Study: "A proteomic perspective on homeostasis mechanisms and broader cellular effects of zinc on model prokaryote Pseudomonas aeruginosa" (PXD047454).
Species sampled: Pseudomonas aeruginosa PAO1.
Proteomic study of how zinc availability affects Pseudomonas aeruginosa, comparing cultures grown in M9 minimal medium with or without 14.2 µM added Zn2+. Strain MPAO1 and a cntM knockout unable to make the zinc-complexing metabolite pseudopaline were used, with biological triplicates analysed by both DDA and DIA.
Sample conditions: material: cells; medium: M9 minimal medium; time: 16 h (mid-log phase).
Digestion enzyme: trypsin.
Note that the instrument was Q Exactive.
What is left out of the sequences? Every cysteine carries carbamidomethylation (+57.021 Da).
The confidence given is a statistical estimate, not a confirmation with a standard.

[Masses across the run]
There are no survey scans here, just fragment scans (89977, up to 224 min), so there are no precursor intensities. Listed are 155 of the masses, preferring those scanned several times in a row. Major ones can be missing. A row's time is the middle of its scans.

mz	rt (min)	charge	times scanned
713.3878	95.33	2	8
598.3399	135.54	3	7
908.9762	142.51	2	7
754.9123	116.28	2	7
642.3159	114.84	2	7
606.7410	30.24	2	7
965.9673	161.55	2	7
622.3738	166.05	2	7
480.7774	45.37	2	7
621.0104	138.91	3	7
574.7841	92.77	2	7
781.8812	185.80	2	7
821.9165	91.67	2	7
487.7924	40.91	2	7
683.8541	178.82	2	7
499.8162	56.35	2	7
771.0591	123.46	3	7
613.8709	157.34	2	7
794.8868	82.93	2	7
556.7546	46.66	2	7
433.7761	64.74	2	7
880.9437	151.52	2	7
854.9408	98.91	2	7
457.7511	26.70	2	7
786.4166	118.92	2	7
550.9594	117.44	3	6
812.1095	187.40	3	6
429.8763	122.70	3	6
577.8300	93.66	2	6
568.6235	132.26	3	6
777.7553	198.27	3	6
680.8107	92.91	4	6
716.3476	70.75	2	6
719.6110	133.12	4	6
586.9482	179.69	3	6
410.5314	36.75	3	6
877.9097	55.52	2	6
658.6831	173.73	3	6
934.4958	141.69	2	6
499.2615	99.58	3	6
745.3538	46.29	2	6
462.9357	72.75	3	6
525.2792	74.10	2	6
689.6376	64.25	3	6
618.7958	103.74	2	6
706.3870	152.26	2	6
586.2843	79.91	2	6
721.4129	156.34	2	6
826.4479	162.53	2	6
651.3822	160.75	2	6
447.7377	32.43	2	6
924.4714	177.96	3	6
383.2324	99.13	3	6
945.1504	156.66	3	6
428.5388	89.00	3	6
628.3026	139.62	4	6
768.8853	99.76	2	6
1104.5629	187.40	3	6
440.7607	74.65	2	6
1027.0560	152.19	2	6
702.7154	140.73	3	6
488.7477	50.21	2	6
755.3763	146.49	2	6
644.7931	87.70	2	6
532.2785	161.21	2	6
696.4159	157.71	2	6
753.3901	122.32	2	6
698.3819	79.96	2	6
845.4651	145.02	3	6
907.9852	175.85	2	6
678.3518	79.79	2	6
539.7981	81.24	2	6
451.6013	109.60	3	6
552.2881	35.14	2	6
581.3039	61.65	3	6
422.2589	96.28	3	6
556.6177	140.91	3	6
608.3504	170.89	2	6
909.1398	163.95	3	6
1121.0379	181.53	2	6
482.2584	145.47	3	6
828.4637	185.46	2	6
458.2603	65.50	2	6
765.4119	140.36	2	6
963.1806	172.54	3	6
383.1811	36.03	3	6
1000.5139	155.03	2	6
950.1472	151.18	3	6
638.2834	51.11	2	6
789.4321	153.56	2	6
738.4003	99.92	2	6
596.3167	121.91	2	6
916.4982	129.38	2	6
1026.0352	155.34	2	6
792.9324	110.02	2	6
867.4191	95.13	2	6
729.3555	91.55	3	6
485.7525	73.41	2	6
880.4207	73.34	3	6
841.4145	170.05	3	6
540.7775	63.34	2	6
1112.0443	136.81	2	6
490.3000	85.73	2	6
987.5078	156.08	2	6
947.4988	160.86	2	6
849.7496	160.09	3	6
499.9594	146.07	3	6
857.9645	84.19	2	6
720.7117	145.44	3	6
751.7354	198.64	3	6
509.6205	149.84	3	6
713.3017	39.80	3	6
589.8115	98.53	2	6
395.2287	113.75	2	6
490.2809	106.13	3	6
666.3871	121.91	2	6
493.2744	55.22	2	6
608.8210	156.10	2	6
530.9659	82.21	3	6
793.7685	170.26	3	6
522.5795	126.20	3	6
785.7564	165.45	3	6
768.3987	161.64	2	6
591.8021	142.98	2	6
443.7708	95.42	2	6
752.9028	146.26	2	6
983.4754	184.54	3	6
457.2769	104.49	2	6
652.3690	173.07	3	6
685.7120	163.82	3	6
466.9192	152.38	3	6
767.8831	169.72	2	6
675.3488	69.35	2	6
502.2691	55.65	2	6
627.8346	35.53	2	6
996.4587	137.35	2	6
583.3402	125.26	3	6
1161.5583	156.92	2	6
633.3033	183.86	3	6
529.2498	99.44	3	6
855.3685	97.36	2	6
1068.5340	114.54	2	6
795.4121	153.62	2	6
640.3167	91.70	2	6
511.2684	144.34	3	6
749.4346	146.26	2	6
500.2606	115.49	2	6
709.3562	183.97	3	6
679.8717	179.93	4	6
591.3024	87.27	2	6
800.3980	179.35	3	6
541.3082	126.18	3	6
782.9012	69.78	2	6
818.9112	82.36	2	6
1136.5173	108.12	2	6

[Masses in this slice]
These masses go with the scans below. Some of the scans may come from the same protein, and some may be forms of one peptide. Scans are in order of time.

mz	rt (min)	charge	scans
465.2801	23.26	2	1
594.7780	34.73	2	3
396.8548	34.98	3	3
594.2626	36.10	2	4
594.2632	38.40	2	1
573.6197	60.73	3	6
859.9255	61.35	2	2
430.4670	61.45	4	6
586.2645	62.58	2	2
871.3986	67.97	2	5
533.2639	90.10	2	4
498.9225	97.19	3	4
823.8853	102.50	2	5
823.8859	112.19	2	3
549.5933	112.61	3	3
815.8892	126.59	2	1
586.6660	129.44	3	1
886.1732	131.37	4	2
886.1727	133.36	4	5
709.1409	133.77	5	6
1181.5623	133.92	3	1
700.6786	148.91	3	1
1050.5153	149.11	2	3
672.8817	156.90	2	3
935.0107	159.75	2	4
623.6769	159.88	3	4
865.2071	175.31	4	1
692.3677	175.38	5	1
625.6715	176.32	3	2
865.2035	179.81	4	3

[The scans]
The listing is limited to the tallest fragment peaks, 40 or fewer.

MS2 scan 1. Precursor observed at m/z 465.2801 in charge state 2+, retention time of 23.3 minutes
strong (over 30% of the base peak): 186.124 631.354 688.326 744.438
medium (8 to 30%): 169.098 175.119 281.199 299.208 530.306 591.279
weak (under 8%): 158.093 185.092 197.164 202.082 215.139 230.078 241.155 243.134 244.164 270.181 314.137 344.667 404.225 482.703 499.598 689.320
Matches:
* GKLTGNAIR - 99%
Source protein: Glyceraldehyde-3-phosphate dehydrogenase-like protein (gap2, Q02PG5)
Assignments:
y1-NH3: 158.093
b2-NH3: 169.098
y1: 175.119
b2: 186.124
int LT: 215.139
b3-H2O: 281.199
b3: 299.208
y5: 530.306
y6: 631.354
y7: 744.438

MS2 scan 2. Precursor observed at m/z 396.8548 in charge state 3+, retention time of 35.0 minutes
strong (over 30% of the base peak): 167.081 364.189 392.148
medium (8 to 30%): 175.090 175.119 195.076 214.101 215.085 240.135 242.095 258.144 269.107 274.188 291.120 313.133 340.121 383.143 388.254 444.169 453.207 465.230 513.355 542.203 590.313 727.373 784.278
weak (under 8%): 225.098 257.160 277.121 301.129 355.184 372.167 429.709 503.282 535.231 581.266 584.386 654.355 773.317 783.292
Matches:
* QMAMHSDLQK - 99%
Source protein: Glyceraldehyde-3-phosphate dehydrogenase-like protein (gap2, Q02PG5)
Assignments:
int HS: 225.098
b2-H2O: 242.095
y2-H2O: 257.160
y2-NH3: 258.144
int MH: 269.107
b5-H2O 2+: 291.120
b3-H2O: 313.133
y6-H2O 2+: 355.184
y6 2+: 364.189
y3: 388.254
b7-H2O 2+: 392.148
y7 2+: 429.709
b4-H2O: 444.169
int HSDL: 453.207
y8 2+: 465.230
y4: 503.282
y5: 590.313
y6: 727.373
b7-H2O: 783.292
b7-NH3: 784.278

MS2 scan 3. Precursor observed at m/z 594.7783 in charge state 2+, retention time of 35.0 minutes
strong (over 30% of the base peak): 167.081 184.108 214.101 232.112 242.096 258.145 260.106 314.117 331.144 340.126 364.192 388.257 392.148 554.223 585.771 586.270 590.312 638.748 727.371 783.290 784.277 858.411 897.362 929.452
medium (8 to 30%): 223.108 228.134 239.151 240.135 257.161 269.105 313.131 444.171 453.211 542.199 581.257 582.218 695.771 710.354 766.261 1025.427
Same neutral mass as scan 2, in a different charge state and at about the same time. The peaks in common include scan 2's y3, y5, y6 and y6 2+.
Matches:
* QMAMHSDLQK - 99%
Source protein: Glyceraldehyde-3-phosphate dehydrogenase-like protein (gap2, Q02PG5)
Assignments:
a2: 232.112
b2-H2O: 242.096
y2-H2O: 257.161
y2-NH3: 258.145
b2: 260.106
int MH: 269.105
b3-H2O: 313.131
b3-NH3: 314.117
b3: 331.144
int HSD: 340.126
y6 2+: 364.192
y3: 388.257
b7-H2O 2+: 392.148
b4-H2O: 444.171
int HSDL: 453.211
b5-NH3: 582.218
parent-H2O 2+: 585.771
parent-NH3 2+: 586.270
y5: 590.312
y6-NH3: 710.354
y6: 727.371
b7-H2O: 783.290
b7-NH3: 784.277
y7: 858.411
b8-NH3: 897.362
y8: 929.452
b9-NH3: 1025.427

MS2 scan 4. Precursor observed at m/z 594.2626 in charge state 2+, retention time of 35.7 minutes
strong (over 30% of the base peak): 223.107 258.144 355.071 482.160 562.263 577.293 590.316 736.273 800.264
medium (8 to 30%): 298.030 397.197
Matches:
* (-17.03)-QMAM(+15.99)HSDLQK - 45%
* (-17.03)-QM(+15.99)AMHSDLQK - 15%
Localization is not certain.
Source protein: Glyceraldehyde-3-phosphate dehydrogenase-like protein (gap2, Q02PG5), if the peptide is right
Assignments for the leading candidate:
y2-NH3: 258.144
parent-CH4SO 2+: 562.263
y5: 590.316
b7-CH4SO: 736.273
b7: 800.264

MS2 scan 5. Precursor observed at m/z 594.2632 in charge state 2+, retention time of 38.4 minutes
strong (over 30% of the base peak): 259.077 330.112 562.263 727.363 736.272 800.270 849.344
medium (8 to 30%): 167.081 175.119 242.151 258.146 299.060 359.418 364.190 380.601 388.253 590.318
Against scan 3, this peptide measures about 1.03 Da lighter. The peaks in common include that scan's y3, y5, y6 and y6 2+. Moved by the same mass: that scan's b2 to 259.077, b3 to 330.112.
Matches:
* (-17.03)-QM(+15.99)AMHSDLQK - 98%
Source protein: Glyceraldehyde-3-phosphate dehydrogenase-like protein (gap2, Q02PG5)
Assignments:
int LQ: 242.151
y2-NH3: 258.146
b2: 259.077
b3: 330.112
y6 2+: 364.190
y3: 388.253
parent-CH4SO 2+: 562.263
y5: 590.318
y6: 727.363
b7-CH4SO: 736.272
b7: 800.270

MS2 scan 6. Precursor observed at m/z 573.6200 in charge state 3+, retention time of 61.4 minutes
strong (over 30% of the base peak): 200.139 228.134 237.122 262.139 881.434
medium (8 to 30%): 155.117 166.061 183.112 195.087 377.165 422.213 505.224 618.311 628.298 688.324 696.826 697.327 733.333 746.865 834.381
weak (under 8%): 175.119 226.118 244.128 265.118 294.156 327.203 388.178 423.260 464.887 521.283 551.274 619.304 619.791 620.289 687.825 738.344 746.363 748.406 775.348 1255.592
Matches:
* NIVHGINHTDIGADDK - 99%
Source protein: Glyceraldehyde-3-phosphate dehydrogenase-like protein (gap2, Q02PG5)
Assignments:
int HG: 195.087
a2: 200.139
b2: 228.134
y2-H2O: 244.128
y2: 262.139
int VHG: 294.156
b3: 327.203
y3: 377.165
int HGIN: 422.213
y13 3+: 464.887
y5: 505.224
b5: 521.283
b10 2+: 551.274
y6: 618.311
y12-NH3 2+: 619.791
y12-NH3 2+ M+1: 620.289
y12 2+: 628.298
y13-H2O 2+: 687.825
y13-NH3 2+: 688.324
y13 2+: 696.826
y13 2+ M+1: 697.327
y7: 733.333
y14 2+: 746.363
y14 2+ M+1: 746.865
b7: 748.406
y8: 834.381
y12: 1255.592

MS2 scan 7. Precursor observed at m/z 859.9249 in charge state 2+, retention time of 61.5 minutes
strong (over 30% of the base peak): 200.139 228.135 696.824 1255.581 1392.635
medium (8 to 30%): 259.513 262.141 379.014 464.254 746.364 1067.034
The same neutral mass as scan 6, at another charge and at about the same time. Shared peaks include scan 6's b2, y2, y12, y13 2+ and y14 2+.
Matches:
* NIVHGINHTDIGADDK - 90%
Source protein: Glyceraldehyde-3-phosphate dehydrogenase-like protein (gap2, Q02PG5)
Assignments:
a2: 200.139
b2: 228.135
y2: 262.141
b4: 464.254
y13 2+: 696.824
y14 2+: 746.364
y12: 1255.581
y13: 1392.635

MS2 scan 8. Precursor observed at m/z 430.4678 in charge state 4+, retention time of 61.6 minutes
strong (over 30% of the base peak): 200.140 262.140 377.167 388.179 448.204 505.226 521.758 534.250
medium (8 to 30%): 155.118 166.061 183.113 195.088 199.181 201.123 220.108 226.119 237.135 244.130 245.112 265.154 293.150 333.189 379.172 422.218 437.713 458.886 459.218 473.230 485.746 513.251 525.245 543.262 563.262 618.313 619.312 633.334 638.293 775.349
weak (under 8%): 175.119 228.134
The same neutral mass as scan 6, in a different charge state and at about the same time. Recurring here: that scan's b2, y2, y3, y5 and y6.
Matches:
* NIVHGINHTDIGADDK - 90%
Source protein: Glyceraldehyde-3-phosphate dehydrogenase-like protein (gap2, Q02PG5)
Assignments:
int HG: 195.088
a2: 200.140
b2: 228.134
int VH: 237.135
y2-H2O: 244.130
y2-NH3: 245.112
y2: 262.140
y3: 377.167
int HGIN: 422.218
y4: 448.204
y5: 505.226
y6: 618.313

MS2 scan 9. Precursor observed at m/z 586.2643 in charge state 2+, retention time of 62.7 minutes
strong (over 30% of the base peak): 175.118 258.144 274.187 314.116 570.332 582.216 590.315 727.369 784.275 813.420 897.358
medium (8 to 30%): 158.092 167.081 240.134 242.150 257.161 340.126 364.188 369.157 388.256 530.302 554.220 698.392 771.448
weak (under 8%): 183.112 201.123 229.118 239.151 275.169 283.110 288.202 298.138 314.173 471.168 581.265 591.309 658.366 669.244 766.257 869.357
Compared with scan 5, the neutral mass is about 16.00 Da lighter. The peaks in common include that scan's y3, y5, y6 and y6 2+. Shifted by that mass: scan 5's b3 to 314.116, b7 to 784.275.
Matches:
* (-17.03)-QMAMHSDLQK - 99%
Source protein: Glyceraldehyde-3-phosphate dehydrogenase-like protein (gap2, Q02PG5)
Assignments:
int DL-CO: 201.123
int DL: 229.118
int LQ: 242.150
y2-H2O: 257.161
y2-NH3: 258.144
y2: 275.169
b3: 314.116
int HSD: 340.126
y6 2+: 364.188
y3: 388.256
a5: 554.220
b5: 582.216
y5: 590.315
b6: 669.244
y6: 727.369
b7-H2O: 766.257
b7: 784.275
a8: 869.357
b8: 897.358

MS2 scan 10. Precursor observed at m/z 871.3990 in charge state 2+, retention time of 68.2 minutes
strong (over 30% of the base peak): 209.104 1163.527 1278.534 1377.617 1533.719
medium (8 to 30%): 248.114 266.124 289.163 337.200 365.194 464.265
Matches:
* HAGVVDAEATICNDNR - 90%
Source protein: Glyceraldehyde-3-phosphate dehydrogenase-like protein (gap2, Q02PG5)
Assignments:
b2: 209.104
b3-H2O: 248.114
b3: 266.124
y2: 289.163
a4: 337.200
b4: 365.194
b5: 464.265
y10: 1163.527
y11: 1278.534
y12: 1377.617
y14: 1533.719

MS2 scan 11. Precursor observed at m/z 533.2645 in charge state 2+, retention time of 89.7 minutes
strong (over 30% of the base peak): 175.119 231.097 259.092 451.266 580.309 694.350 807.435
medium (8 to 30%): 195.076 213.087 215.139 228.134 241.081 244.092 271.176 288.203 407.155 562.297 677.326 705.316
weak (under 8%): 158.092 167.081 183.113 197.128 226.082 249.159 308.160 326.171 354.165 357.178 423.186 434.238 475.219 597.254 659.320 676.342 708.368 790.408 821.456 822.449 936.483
Matches:
* EEINEYLR - 99%
Source protein: Glyceraldehyde-3-phosphate dehydrogenase-like protein (gap2, Q02PG5)
Assignments:
y1-NH3: 158.092
y1: 175.119
int NE-H2O: 226.082
int IN: 228.134
a2: 231.097
b2-H2O: 241.081
int NE: 244.092
b2: 259.092
y2-NH3: 271.176
y2: 288.203
b3-H2O: 354.165
int EIN: 357.178
int NEY: 407.155
y3-NH3: 434.238
y3: 451.266
y4-H2O: 562.297
y4: 580.309
b5-H2O: 597.254
y5-H2O: 676.342
y5-NH3: 677.326
y5: 694.350
y6-NH3: 790.408
y6: 807.435
y7: 936.483

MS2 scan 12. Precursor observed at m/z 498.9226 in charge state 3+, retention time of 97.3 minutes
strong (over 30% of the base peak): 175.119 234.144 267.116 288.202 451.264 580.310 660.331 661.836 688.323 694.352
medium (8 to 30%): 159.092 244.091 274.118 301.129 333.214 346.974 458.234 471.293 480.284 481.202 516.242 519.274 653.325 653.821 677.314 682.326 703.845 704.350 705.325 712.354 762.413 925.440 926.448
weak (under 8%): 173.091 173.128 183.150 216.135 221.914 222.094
Against scan 11, the neutral mass is about 429.23 Da heavier. Recurring here: that scan's y1, y2, y3, y4 and y5. Shifted by that mass: that scan's b2 to 688.323 (b6 here).
Matches:
* ATTREEINEYLR - 99%
Source protein: Glyceraldehyde-3-phosphate dehydrogenase-like protein (gap2, Q02PG5)
Assignments:
b2: 173.091
y1: 175.119
int NE: 244.091
y2: 288.202
y3: 451.264
b8 2+: 458.234
int TREE: 516.242
y4: 580.310
y10-NH3 2+: 653.325
a6: 660.331
y10 2+: 661.836
b6: 688.323
y5: 694.352
y11-NH3 2+: 703.845
y11-NH3 2+ M+1: 704.350
y11 2+: 712.354

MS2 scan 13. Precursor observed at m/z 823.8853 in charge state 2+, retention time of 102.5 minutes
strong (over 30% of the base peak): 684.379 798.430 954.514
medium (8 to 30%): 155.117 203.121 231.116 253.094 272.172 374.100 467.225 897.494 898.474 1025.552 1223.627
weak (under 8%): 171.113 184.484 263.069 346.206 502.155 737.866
Matches:
* VMEDM(+15.99)AGVNPPAFPR - 95%
Source protein: Glyceraldehyde-3-phosphate dehydrogenase-like protein (gap2, Q02PG5)
Assignments:
a2: 203.121
b2: 231.116
int DM(+15.99): 263.069
y2: 272.172
y6: 684.379
y7: 798.430
y8: 897.494
y9: 954.514
y10: 1025.552

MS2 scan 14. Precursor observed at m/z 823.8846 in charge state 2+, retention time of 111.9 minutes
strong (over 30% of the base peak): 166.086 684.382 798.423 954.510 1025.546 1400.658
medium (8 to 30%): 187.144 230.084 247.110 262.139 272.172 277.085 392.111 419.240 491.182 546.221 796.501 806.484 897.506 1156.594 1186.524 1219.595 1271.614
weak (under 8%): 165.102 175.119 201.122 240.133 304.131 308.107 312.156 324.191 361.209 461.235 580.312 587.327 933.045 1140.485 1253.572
The same precursor as scan 13, but 9 min later. A modification may sit on another residue here, which would move the fragments between the two sites. The peaks in common include that scan's y2, y6, y7, y9 and y10.
Matches:
* VM(+15.99)EDMAGVNPPAFPR - 99%
Source protein: Glyceraldehyde-3-phosphate dehydrogenase-like protein (gap2, Q02PG5)
Assignments:
y1: 175.119
b2: 247.110
y2: 272.172
int M(+15.99)E: 277.085
b3-CH4SO: 312.156
int M(+15.99)ED: 392.111
y3: 419.240
b4: 491.182
y5: 587.327
y6: 684.382
y7: 798.423
y9: 954.510
y10: 1025.546
y11: 1156.594
y12: 1271.614
y13: 1400.658

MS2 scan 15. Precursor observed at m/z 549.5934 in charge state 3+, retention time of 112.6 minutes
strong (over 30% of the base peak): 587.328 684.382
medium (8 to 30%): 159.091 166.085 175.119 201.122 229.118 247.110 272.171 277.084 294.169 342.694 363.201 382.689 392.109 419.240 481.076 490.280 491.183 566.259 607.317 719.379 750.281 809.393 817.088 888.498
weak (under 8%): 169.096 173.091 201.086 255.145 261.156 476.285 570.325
Same neutral mass as scan 14, at another charge. Shared peaks include scan 14's b2, b4, y1, y2, y3, y5 and y6.
Matches:
* VM(+15.99)EDMAGVNPPAFPR - 98%
Source protein: Glyceraldehyde-3-phosphate dehydrogenase-like protein (gap2, Q02PG5)
Assignments:
int PA: 169.096
y1: 175.119
b2: 247.110
y2-NH3: 255.145
y2: 272.171
int M(+15.99)E: 277.084
y5 2+: 294.169
y6 2+: 342.694
int M(+15.99)ED: 392.109
y3: 419.240
y4: 490.280
b4: 491.183
y5: 587.328
y6: 684.382
b7: 750.281

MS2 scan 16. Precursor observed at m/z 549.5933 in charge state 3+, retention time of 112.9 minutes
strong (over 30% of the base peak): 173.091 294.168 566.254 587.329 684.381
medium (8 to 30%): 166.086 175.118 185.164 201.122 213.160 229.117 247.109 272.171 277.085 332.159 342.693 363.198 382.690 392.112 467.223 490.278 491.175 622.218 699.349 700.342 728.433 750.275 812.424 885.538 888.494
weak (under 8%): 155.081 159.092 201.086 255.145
The same precursor as scan 15 and at about the same time. Shared peaks include scan 15's b7, y1, y2, y4, y5, y5 2+, y6 and y6 2+.
Matches:
* VM(+15.99)EDMAGVNPPAFPR - 95%
Source protein: Glyceraldehyde-3-phosphate dehydrogenase-like protein (gap2, Q02PG5)
Assignments:
y1: 175.118
b2: 247.109
y2-NH3: 255.145
y2: 272.171
int M(+15.99)E: 277.085
y5 2+: 294.168
y6 2+: 342.693
int M(+15.99)ED: 392.112
y4: 490.278
b4: 491.175
y5: 587.329
b5: 622.218
y6: 684.381
b7: 750.275

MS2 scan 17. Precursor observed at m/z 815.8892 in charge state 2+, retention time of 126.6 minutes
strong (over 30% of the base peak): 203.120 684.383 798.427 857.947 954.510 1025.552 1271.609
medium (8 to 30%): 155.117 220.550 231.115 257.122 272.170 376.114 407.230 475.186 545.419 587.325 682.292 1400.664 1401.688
Compared with scan 14, this peptide measures about 15.99 Da lighter. Recurring here: scan 14's y2, y5, y6, y7, y9, y10, y12 and y13. Shifted by that mass: scan 14's b2 to 231.115, b4 to 475.186.
Matches:
* VMEDMAGVNPPAFPR - 99%
Source protein: Glyceraldehyde-3-phosphate dehydrogenase-like protein (gap2, Q02PG5)
Assignments:
a2: 203.120
b2: 231.115
y2: 272.170
int MED: 376.114
b4: 475.186
y5: 587.325
y6: 684.383
y7: 798.427
y9: 954.510
y10: 1025.552
y12: 1271.609
y13: 1400.664

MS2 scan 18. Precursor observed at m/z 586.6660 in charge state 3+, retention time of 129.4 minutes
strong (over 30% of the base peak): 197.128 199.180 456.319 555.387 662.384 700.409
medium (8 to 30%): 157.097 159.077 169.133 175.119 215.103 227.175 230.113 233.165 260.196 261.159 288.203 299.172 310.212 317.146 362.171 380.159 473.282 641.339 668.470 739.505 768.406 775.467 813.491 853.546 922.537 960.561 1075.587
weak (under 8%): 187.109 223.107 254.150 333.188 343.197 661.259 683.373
Matches:
* IISAASCTTNAIVPVLK - 90%
Source protein: Glyceraldehyde-3-phosphate dehydrogenase-like protein (gap2, Q02PG5)
Assignments:
a2: 199.180
b2: 227.175
int SAA: 230.113
y2: 260.196
int NAI: 299.172
int IVP: 310.212
int TTN: 317.146
int ISAA: 343.197
y4: 456.319
y5: 555.387
y6: 668.470
y7: 739.505
y8: 853.546

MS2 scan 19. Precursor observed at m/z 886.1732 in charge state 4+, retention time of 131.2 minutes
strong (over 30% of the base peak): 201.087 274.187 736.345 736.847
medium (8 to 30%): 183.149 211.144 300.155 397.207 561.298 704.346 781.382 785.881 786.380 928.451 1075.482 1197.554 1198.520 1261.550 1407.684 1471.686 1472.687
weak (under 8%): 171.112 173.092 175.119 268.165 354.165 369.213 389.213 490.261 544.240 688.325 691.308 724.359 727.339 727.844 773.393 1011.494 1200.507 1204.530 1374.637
Matches:
* AVNDQYGIVNGHVETVHSYTNDQNLIDNFHK - 60%
Source protein: Glyceraldehyde-3-phosphate dehydrogenase-like protein (gap2, Q02PG5), if the peptide is right
Assignments:
b2: 171.112
b6: 691.308
y6: 773.393
y20-NH3 2+: 1197.554
Another precursor seems to contribute: AEVPLGEM(+15.99)FGYATDVR [z=2] - y1 175.119, b2 201.087, y2 274.187, b3 300.155, y3 389.213, b4 397.207, y4 490.261, y5 561.298, y6 724.359, y7 781.382, y8 928.451, y9 1075.482, y10 1204.530, y11 1261.550, y12 1374.637, y13 1471.686

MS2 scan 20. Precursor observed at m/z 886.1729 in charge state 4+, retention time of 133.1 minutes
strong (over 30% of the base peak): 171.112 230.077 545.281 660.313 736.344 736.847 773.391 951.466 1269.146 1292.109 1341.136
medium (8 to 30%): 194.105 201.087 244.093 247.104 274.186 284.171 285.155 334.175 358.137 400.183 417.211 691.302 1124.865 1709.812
Matches:
* AVNDQYGIVNGHVETVHSYTNDQNLIDNFHK - 90%
Source protein: Glyceraldehyde-3-phosphate dehydrogenase-like protein (gap2, Q02PG5)
Assignments:
b2: 171.112
int ND: 230.077
int DQ: 244.093
y2: 284.171
b3: 285.155
y8 3+: 334.175
int NDQ: 358.137
b4: 400.183
y4: 545.281
y5: 660.313
b6: 691.302
y6: 773.391
y23 2+: 1341.136

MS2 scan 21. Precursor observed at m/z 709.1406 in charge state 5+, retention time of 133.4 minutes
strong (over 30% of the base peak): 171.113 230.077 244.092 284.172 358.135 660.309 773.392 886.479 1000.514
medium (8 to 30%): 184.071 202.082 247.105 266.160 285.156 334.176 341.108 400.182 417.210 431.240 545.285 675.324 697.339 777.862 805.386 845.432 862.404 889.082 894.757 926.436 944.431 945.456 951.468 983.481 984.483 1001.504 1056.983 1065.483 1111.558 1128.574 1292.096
Same neutral mass as scan 20, at another charge and at about the same time. Shared peaks include that scan's b2, b3, b4, y2, y4, y5, y6 and y8 3+.
Matches:
* AVNDQYGIVNGHVETVHSYTNDQNLIDNFHK - 90%
Source protein: Glyceraldehyde-3-phosphate dehydrogenase-like protein (gap2, Q02PG5)
Assignments:
b2: 171.113
int ND-CO: 202.082
int ND: 230.077
int DQ: 244.092
y2-H2O: 266.160
y2: 284.172
b3: 285.156
y8 3+: 334.176
int NDQ: 358.135
b4: 400.182
y3: 431.240
y4: 545.285
y5: 660.309
b13-H2O 2+: 675.324
y6: 773.392
y7: 886.479
y8-NH3: 983.481
y8-NH3 M+1: 984.483
y8: 1000.514
y9-NH3: 1111.558
y9: 1128.574

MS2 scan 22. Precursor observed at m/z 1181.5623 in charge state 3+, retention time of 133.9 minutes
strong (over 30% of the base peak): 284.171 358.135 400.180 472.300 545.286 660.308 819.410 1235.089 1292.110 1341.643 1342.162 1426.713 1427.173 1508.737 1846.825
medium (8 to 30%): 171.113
Matches:
* AVNDQYGIVNGHVETVHSYTN(+0.98)DQNLIDNFHK - 35%
* AVNDQYGIVNGHVETVHSYTNDQN(+0.98)LIDNFHK - 30%
* AVNDQYGIVN(+0.98)GHVETVHSYTNDQNLIDNFHK - 10%
* AVNDQYGIVNGHVETVHSYTNDQ(+0.98)NLIDNFHK - 10%
Source protein: Glyceraldehyde-3-phosphate dehydrogenase-like protein (gap2, Q02PG5)
Assignments for the leading candidate:
b2: 171.113
y2: 284.171
int NDQ: 358.135
b4: 400.180
y4: 545.286
y5: 660.308
y21 2+: 1235.089
y22 2+: 1292.110
y23 2+: 1341.643
y15: 1846.825

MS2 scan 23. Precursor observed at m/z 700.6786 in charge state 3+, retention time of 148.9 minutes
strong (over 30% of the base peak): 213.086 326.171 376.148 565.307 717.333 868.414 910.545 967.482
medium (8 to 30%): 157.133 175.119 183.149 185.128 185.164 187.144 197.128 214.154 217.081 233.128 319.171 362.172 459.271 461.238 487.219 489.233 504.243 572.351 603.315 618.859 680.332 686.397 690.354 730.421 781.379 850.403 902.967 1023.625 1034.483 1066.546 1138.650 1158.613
Matches:
* QIDFVSSQEVVSTDFVGSR - 99%
Source protein: Glyceraldehyde-3-phosphate dehydrogenase-like protein (gap2, Q02PG5)
Assignments:
y1: 175.119
a2: 214.154
y3: 319.171
int DFV: 362.172
b4-NH3: 487.219
b4: 504.243
y5: 565.307
b5: 603.315
y6: 680.332
b6: 690.354
y7: 781.379
y8-H2O: 850.403
y8: 868.414
y9: 967.482
b9: 1034.483
y10: 1066.546
Another precursor seems to contribute: YPDLPIQIGGGIR [z=2] - b3 376.148, b4 489.233, y6 572.351, y9 910.545, y10 1023.625, y11 1138.650

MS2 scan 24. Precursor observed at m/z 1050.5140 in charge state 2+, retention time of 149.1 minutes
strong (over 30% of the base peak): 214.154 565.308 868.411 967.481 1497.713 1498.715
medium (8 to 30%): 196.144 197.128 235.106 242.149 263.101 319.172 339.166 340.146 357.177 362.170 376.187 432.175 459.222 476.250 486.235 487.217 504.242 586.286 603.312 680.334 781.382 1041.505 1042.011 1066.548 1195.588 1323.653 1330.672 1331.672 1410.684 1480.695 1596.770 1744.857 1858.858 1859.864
Same neutral mass as scan 23, at another charge and at about the same time. Recurring here: scan 23's b5, y3, y5, y6, y7, y8, y9 and y10.
Matches:
* QIDFVSSQEVVSTDFVGSR - 99%
Source protein: Glyceraldehyde-3-phosphate dehydrogenase-like protein (gap2, Q02PG5)
Assignments:
a2: 214.154
int DF-CO: 235.106
b2: 242.149
int DF: 263.101
y3: 319.172
b3-H2O: 339.166
b3-NH3: 340.146
b3: 357.177
int DFV: 362.170
int IDF: 376.187
a4: 476.250
b4-H2O: 486.235
b4-NH3: 487.217
b4: 504.242
y5: 565.308
b5-NH3: 586.286
b5: 603.312
y6: 680.334
y7: 781.382
y8: 868.411
y9: 967.481
parent-H2O 2+: 1041.505
parent-H2O 2+ M+1: 1042.011
y10: 1066.548
y11: 1195.588
y12: 1323.653
y13: 1410.684
y14-NH3: 1480.695
y14: 1497.713
y14 M+1: 1498.715
y15: 1596.770

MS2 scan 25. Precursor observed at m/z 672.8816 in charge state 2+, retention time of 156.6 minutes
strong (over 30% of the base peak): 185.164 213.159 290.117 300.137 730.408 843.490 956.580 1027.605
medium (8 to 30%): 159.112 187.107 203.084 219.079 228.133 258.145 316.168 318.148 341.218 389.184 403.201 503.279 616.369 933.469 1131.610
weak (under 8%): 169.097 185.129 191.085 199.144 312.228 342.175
Matches:
* VSMAILNLNLEK - 99%
Source protein: Glyceraldehyde-3-phosphate dehydrogenase-like protein (gap2, Q02PG5)
Assignments:
a2: 159.112
b2-H2O: 169.097
int AI: 185.129
b2: 187.107
int SM-CO: 191.085
int MA: 203.084
int SM: 219.079
int LN: 228.133
y2-H2O: 258.145
int SMA: 290.117
b3-H2O: 300.137
int MAI: 316.168
b3: 318.148
int ILN: 341.218
int NLN: 342.175
b4: 389.184
int SMAI: 403.201
y4: 503.279
y5: 616.369
y6: 730.408
y7: 843.490
y8: 956.580
y9: 1027.605

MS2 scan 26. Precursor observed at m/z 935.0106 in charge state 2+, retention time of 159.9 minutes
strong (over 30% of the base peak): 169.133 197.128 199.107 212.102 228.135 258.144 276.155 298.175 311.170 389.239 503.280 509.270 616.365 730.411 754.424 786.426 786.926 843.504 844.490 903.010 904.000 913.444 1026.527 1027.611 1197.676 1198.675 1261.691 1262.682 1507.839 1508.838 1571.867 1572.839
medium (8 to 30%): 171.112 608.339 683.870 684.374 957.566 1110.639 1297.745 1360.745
Relative to scan 25, this peptide measures about 524.26 Da heavier. Shared peaks include that scan's y4, y5, y6 and y9. Shifted by that mass: that scan's b4 to 913.444 (b9 here).
Matches:
* VPTPNVSM(+15.99)AILNLNLEK - 99%
Source protein: Glyceraldehyde-3-phosphate dehydrogenase-like protein (gap2, Q02PG5)
Assignments:
a2: 169.133
int PT-CO: 171.112
b2: 197.128
int PT: 199.107
int PN: 212.102
int LN: 228.135
y2-H2O: 258.144
y2: 276.155
b3: 298.175
int PNV: 311.170
y3: 389.239
y4: 503.280
b5: 509.270
b6: 608.339
y5: 616.365
y6: 730.411
y14-CH4SO 2+: 754.424
y14 2+: 786.426
y14 2+ M+1: 786.926
parent-CH4SO 2+: 903.010
b9: 913.444
b10: 1026.527
y9: 1027.611
y11-CH4SO: 1197.676
y11-CH4SO M+1: 1198.675
y11: 1261.691
y12: 1360.745
y14-CH4SO: 1507.839
y14-CH4SO M+1: 1508.838

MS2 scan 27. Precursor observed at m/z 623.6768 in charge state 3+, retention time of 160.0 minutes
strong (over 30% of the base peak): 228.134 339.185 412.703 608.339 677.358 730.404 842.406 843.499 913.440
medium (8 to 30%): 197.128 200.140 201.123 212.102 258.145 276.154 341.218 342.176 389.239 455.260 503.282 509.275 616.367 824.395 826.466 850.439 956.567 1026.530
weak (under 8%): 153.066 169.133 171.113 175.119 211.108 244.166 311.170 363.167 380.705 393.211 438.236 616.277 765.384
Same neutral mass as scan 26, at another charge and at about the same time. Recurring here: that scan's b6, b9, b10, y2, y3, y4, y5 and y6.
Matches:
* VPTPNVSM(+15.99)AILNLNLEK - 98%
Source protein: Glyceraldehyde-3-phosphate dehydrogenase-like protein (gap2, Q02PG5)
Assignments:
a2: 169.133
b2: 197.128
int LN-CO: 200.140
int PN: 212.102
int LN: 228.134
y2-H2O: 258.145
y2: 276.154
int PNV: 311.170
int ILN: 341.218
int NLN: 342.176
y3: 389.239
int LNLN: 455.260
y4: 503.282
b5: 509.275
b6: 608.339
int PNVSM(+15.99)A: 616.277
y5: 616.367
b7-H2O: 677.358
y6: 730.404
b8-H2O: 824.395
y7-NH3: 826.466
b8: 842.406
y7: 843.499
b9: 913.440
y8: 956.567
b10: 1026.530

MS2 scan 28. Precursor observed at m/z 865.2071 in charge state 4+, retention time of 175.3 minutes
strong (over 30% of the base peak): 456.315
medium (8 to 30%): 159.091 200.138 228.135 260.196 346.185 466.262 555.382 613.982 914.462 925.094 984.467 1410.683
Against scan 18, the neutral mass is about 1699.82 Da heavier. Recurring here: scan 18's y2, y4 and y5.
Matches:
* NIVHGINHTDIGADDKIISAASCTTNAIVPVLK - 60%
Source protein: Glyceraldehyde-3-phosphate dehydrogenase-like protein (gap2, Q02PG5), if the peptide is right
Assignments:
a2: 200.138
b2: 228.135
y2: 260.196
y4: 456.315
y5: 555.382

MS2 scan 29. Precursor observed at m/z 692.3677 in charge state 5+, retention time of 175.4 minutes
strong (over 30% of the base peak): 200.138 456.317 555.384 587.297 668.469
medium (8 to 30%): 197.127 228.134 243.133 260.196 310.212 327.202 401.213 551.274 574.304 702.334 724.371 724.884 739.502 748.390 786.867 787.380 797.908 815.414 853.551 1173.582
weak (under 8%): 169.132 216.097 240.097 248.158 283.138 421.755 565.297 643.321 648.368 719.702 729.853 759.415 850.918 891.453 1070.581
Relative to scan 18, this peptide measures about 1699.83 Da heavier. Recurring here: that scan's y2, y4, y5, y6, y7 and y8.
Matches:
* NIVHGINHTDIGADDKIISAASCTTNAIVPVLK - 90%
Source protein: Glyceraldehyde-3-phosphate dehydrogenase-like protein (gap2, Q02PG5)
Assignments:
int VP-CO: 169.132
int VP: 197.127
a2: 200.138
int TN: 216.097
b2: 228.134
y2: 260.196
int IVP: 310.212
b3: 327.202
y4: 456.317
b10 2+: 551.274
y5: 555.384
y6: 668.469
y7: 739.502
b22 3+: 748.390
b15 2+: 786.867
b16 2+: 850.918
y8: 853.551

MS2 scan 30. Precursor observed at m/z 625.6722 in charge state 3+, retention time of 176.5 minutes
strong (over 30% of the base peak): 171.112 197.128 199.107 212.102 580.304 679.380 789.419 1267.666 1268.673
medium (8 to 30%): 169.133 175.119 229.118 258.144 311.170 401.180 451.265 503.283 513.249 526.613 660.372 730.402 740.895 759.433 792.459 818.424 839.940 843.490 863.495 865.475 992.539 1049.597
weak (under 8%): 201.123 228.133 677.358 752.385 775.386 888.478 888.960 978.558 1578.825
Compared with scan 26, the neutral mass is about 5.99 Da heavier. Shared peaks include that scan's b2. Moved by the same mass, divided by the ion's charge: that scan's y11 to 1267.666, y14 2+ to 789.419.
Matches:
* VPTPNVSMAILNLNLEK and a sodium ion in place of a proton (+21.982 Da), position not fixed by the fragments - 90%
Source protein: Glyceraldehyde-3-phosphate dehydrogenase-like protein (gap2, Q02PG5)
Assignments:
a2: 169.133
b2: 197.128
int PNV: 311.170
y14 3+: 526.613
b7-H2O: 677.358
y13 2+: 740.895
y6: 752.385
y14 2+: 789.419
y15 2+: 839.940
y7: 865.475
y16 2+: 888.478
y8: 978.558
y9: 1049.597
y11: 1267.666
y11 M+1: 1268.673

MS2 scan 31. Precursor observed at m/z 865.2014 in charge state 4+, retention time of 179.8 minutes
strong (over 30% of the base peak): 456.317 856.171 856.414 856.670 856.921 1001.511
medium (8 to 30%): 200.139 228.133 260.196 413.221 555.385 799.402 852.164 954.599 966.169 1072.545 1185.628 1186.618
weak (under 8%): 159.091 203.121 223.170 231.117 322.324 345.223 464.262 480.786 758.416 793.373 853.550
Same neutral mass as scan 29, in a different charge state, but 4 min later. The peaks in common include that scan's b2, y2, y4, y5 and y8.
Matches:
* NIVHGINHTDIGADDKIISAASCTTNAIVPVLK - 60%
Source protein: Glyceraldehyde-3-phosphate dehydrogenase-like protein (gap2, Q02PG5), if the peptide is right
Assignments:
a2: 200.139
b2: 228.133
y2: 260.196
y4: 456.317
b4: 464.262
y5: 555.385
y8: 853.550
y9: 954.599
b29 3+: 1001.511

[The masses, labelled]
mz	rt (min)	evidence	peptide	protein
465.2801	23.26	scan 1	GKLTGNAIR	gap2
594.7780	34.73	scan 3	QMAMHSDLQK	gap2
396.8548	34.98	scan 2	QMAMHSDLQK	gap2
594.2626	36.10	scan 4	(-17.03)-QMAM(+15.99)HSDLQK (only a guess)	gap2, if the peptide is right
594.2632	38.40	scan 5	(-17.03)-QM(+15.99)AMHSDLQK	gap2
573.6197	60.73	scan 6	NIVHGINHTDIGADDK	gap2
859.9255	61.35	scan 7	NIVHGINHTDIGADDK	gap2
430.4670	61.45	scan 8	NIVHGINHTDIGADDK	gap2
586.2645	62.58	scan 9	(-17.03)-QMAMHSDLQK	gap2
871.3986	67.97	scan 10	HAGVVDAEATICNDNR	gap2
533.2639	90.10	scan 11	EEINEYLR	gap2
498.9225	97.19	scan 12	ATTREEINEYLR	gap2
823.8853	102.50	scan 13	VMEDM(+15.99)AGVNPPAFPR	gap2
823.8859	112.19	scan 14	VM(+15.99)EDMAGVNPPAFPR	gap2
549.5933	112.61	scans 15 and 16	VM(+15.99)EDMAGVNPPAFPR	gap2
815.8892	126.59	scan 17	VMEDMAGVNPPAFPR	gap2
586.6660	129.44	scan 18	IISAASCTTNAIVPVLK	gap2
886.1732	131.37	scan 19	AVNDQYGIVNGHVETVHSYTNDQNLIDNFHK (uncertain)	gap2, if the peptide is right
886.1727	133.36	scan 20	AVNDQYGIVNGHVETVHSYTNDQNLIDNFHK	gap2
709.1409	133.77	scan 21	AVNDQYGIVNGHVETVHSYTNDQNLIDNFHK	gap2
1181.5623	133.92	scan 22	AVNDQYGIVNGHVETVHSYTN(+0.98)DQNLIDNFHK (uncertain)	gap2
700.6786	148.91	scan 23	QIDFVSSQEVVSTDFVGSR	gap2
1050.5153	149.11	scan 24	QIDFVSSQEVVSTDFVGSR	gap2
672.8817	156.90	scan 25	VSMAILNLNLEK	gap2
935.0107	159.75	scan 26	VPTPNVSM(+15.99)AILNLNLEK	gap2
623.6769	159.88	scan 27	VPTPNVSM(+15.99)AILNLNLEK	gap2
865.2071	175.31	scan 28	NIVHGINHTDIGADDKIISAASCTTNAIVPVLK (uncertain)	gap2, if the peptide is right
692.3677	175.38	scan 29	NIVHGINHTDIGADDKIISAASCTTNAIVPVLK	gap2
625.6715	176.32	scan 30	VPTPNVSMAILNLNLEK with a sodium ion in place of a proton (+21.982 Da) (unlocalised)	gap2
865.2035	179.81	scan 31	NIVHGINHTDIGADDKIISAASCTTNAIVPVLK (uncertain)	gap2, if the peptide is right

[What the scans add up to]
- Scans 1, 2, 3, 5, 6, 7, 8, 9, 10, 11, 12, 13, 14, 15, 16, 17, 18, 20, 21, 22, 23, 24, 25, 26, 27, 29 and 30: 13 peptides of Glyceraldehyde-3-phosphate dehydrogenase-like protein (gap2, Q02PG5). These scans cover residues 250-313, 345-427 and 447-461 of its 461 residues. Scans 4, 19, 28 and 31 may belong here too.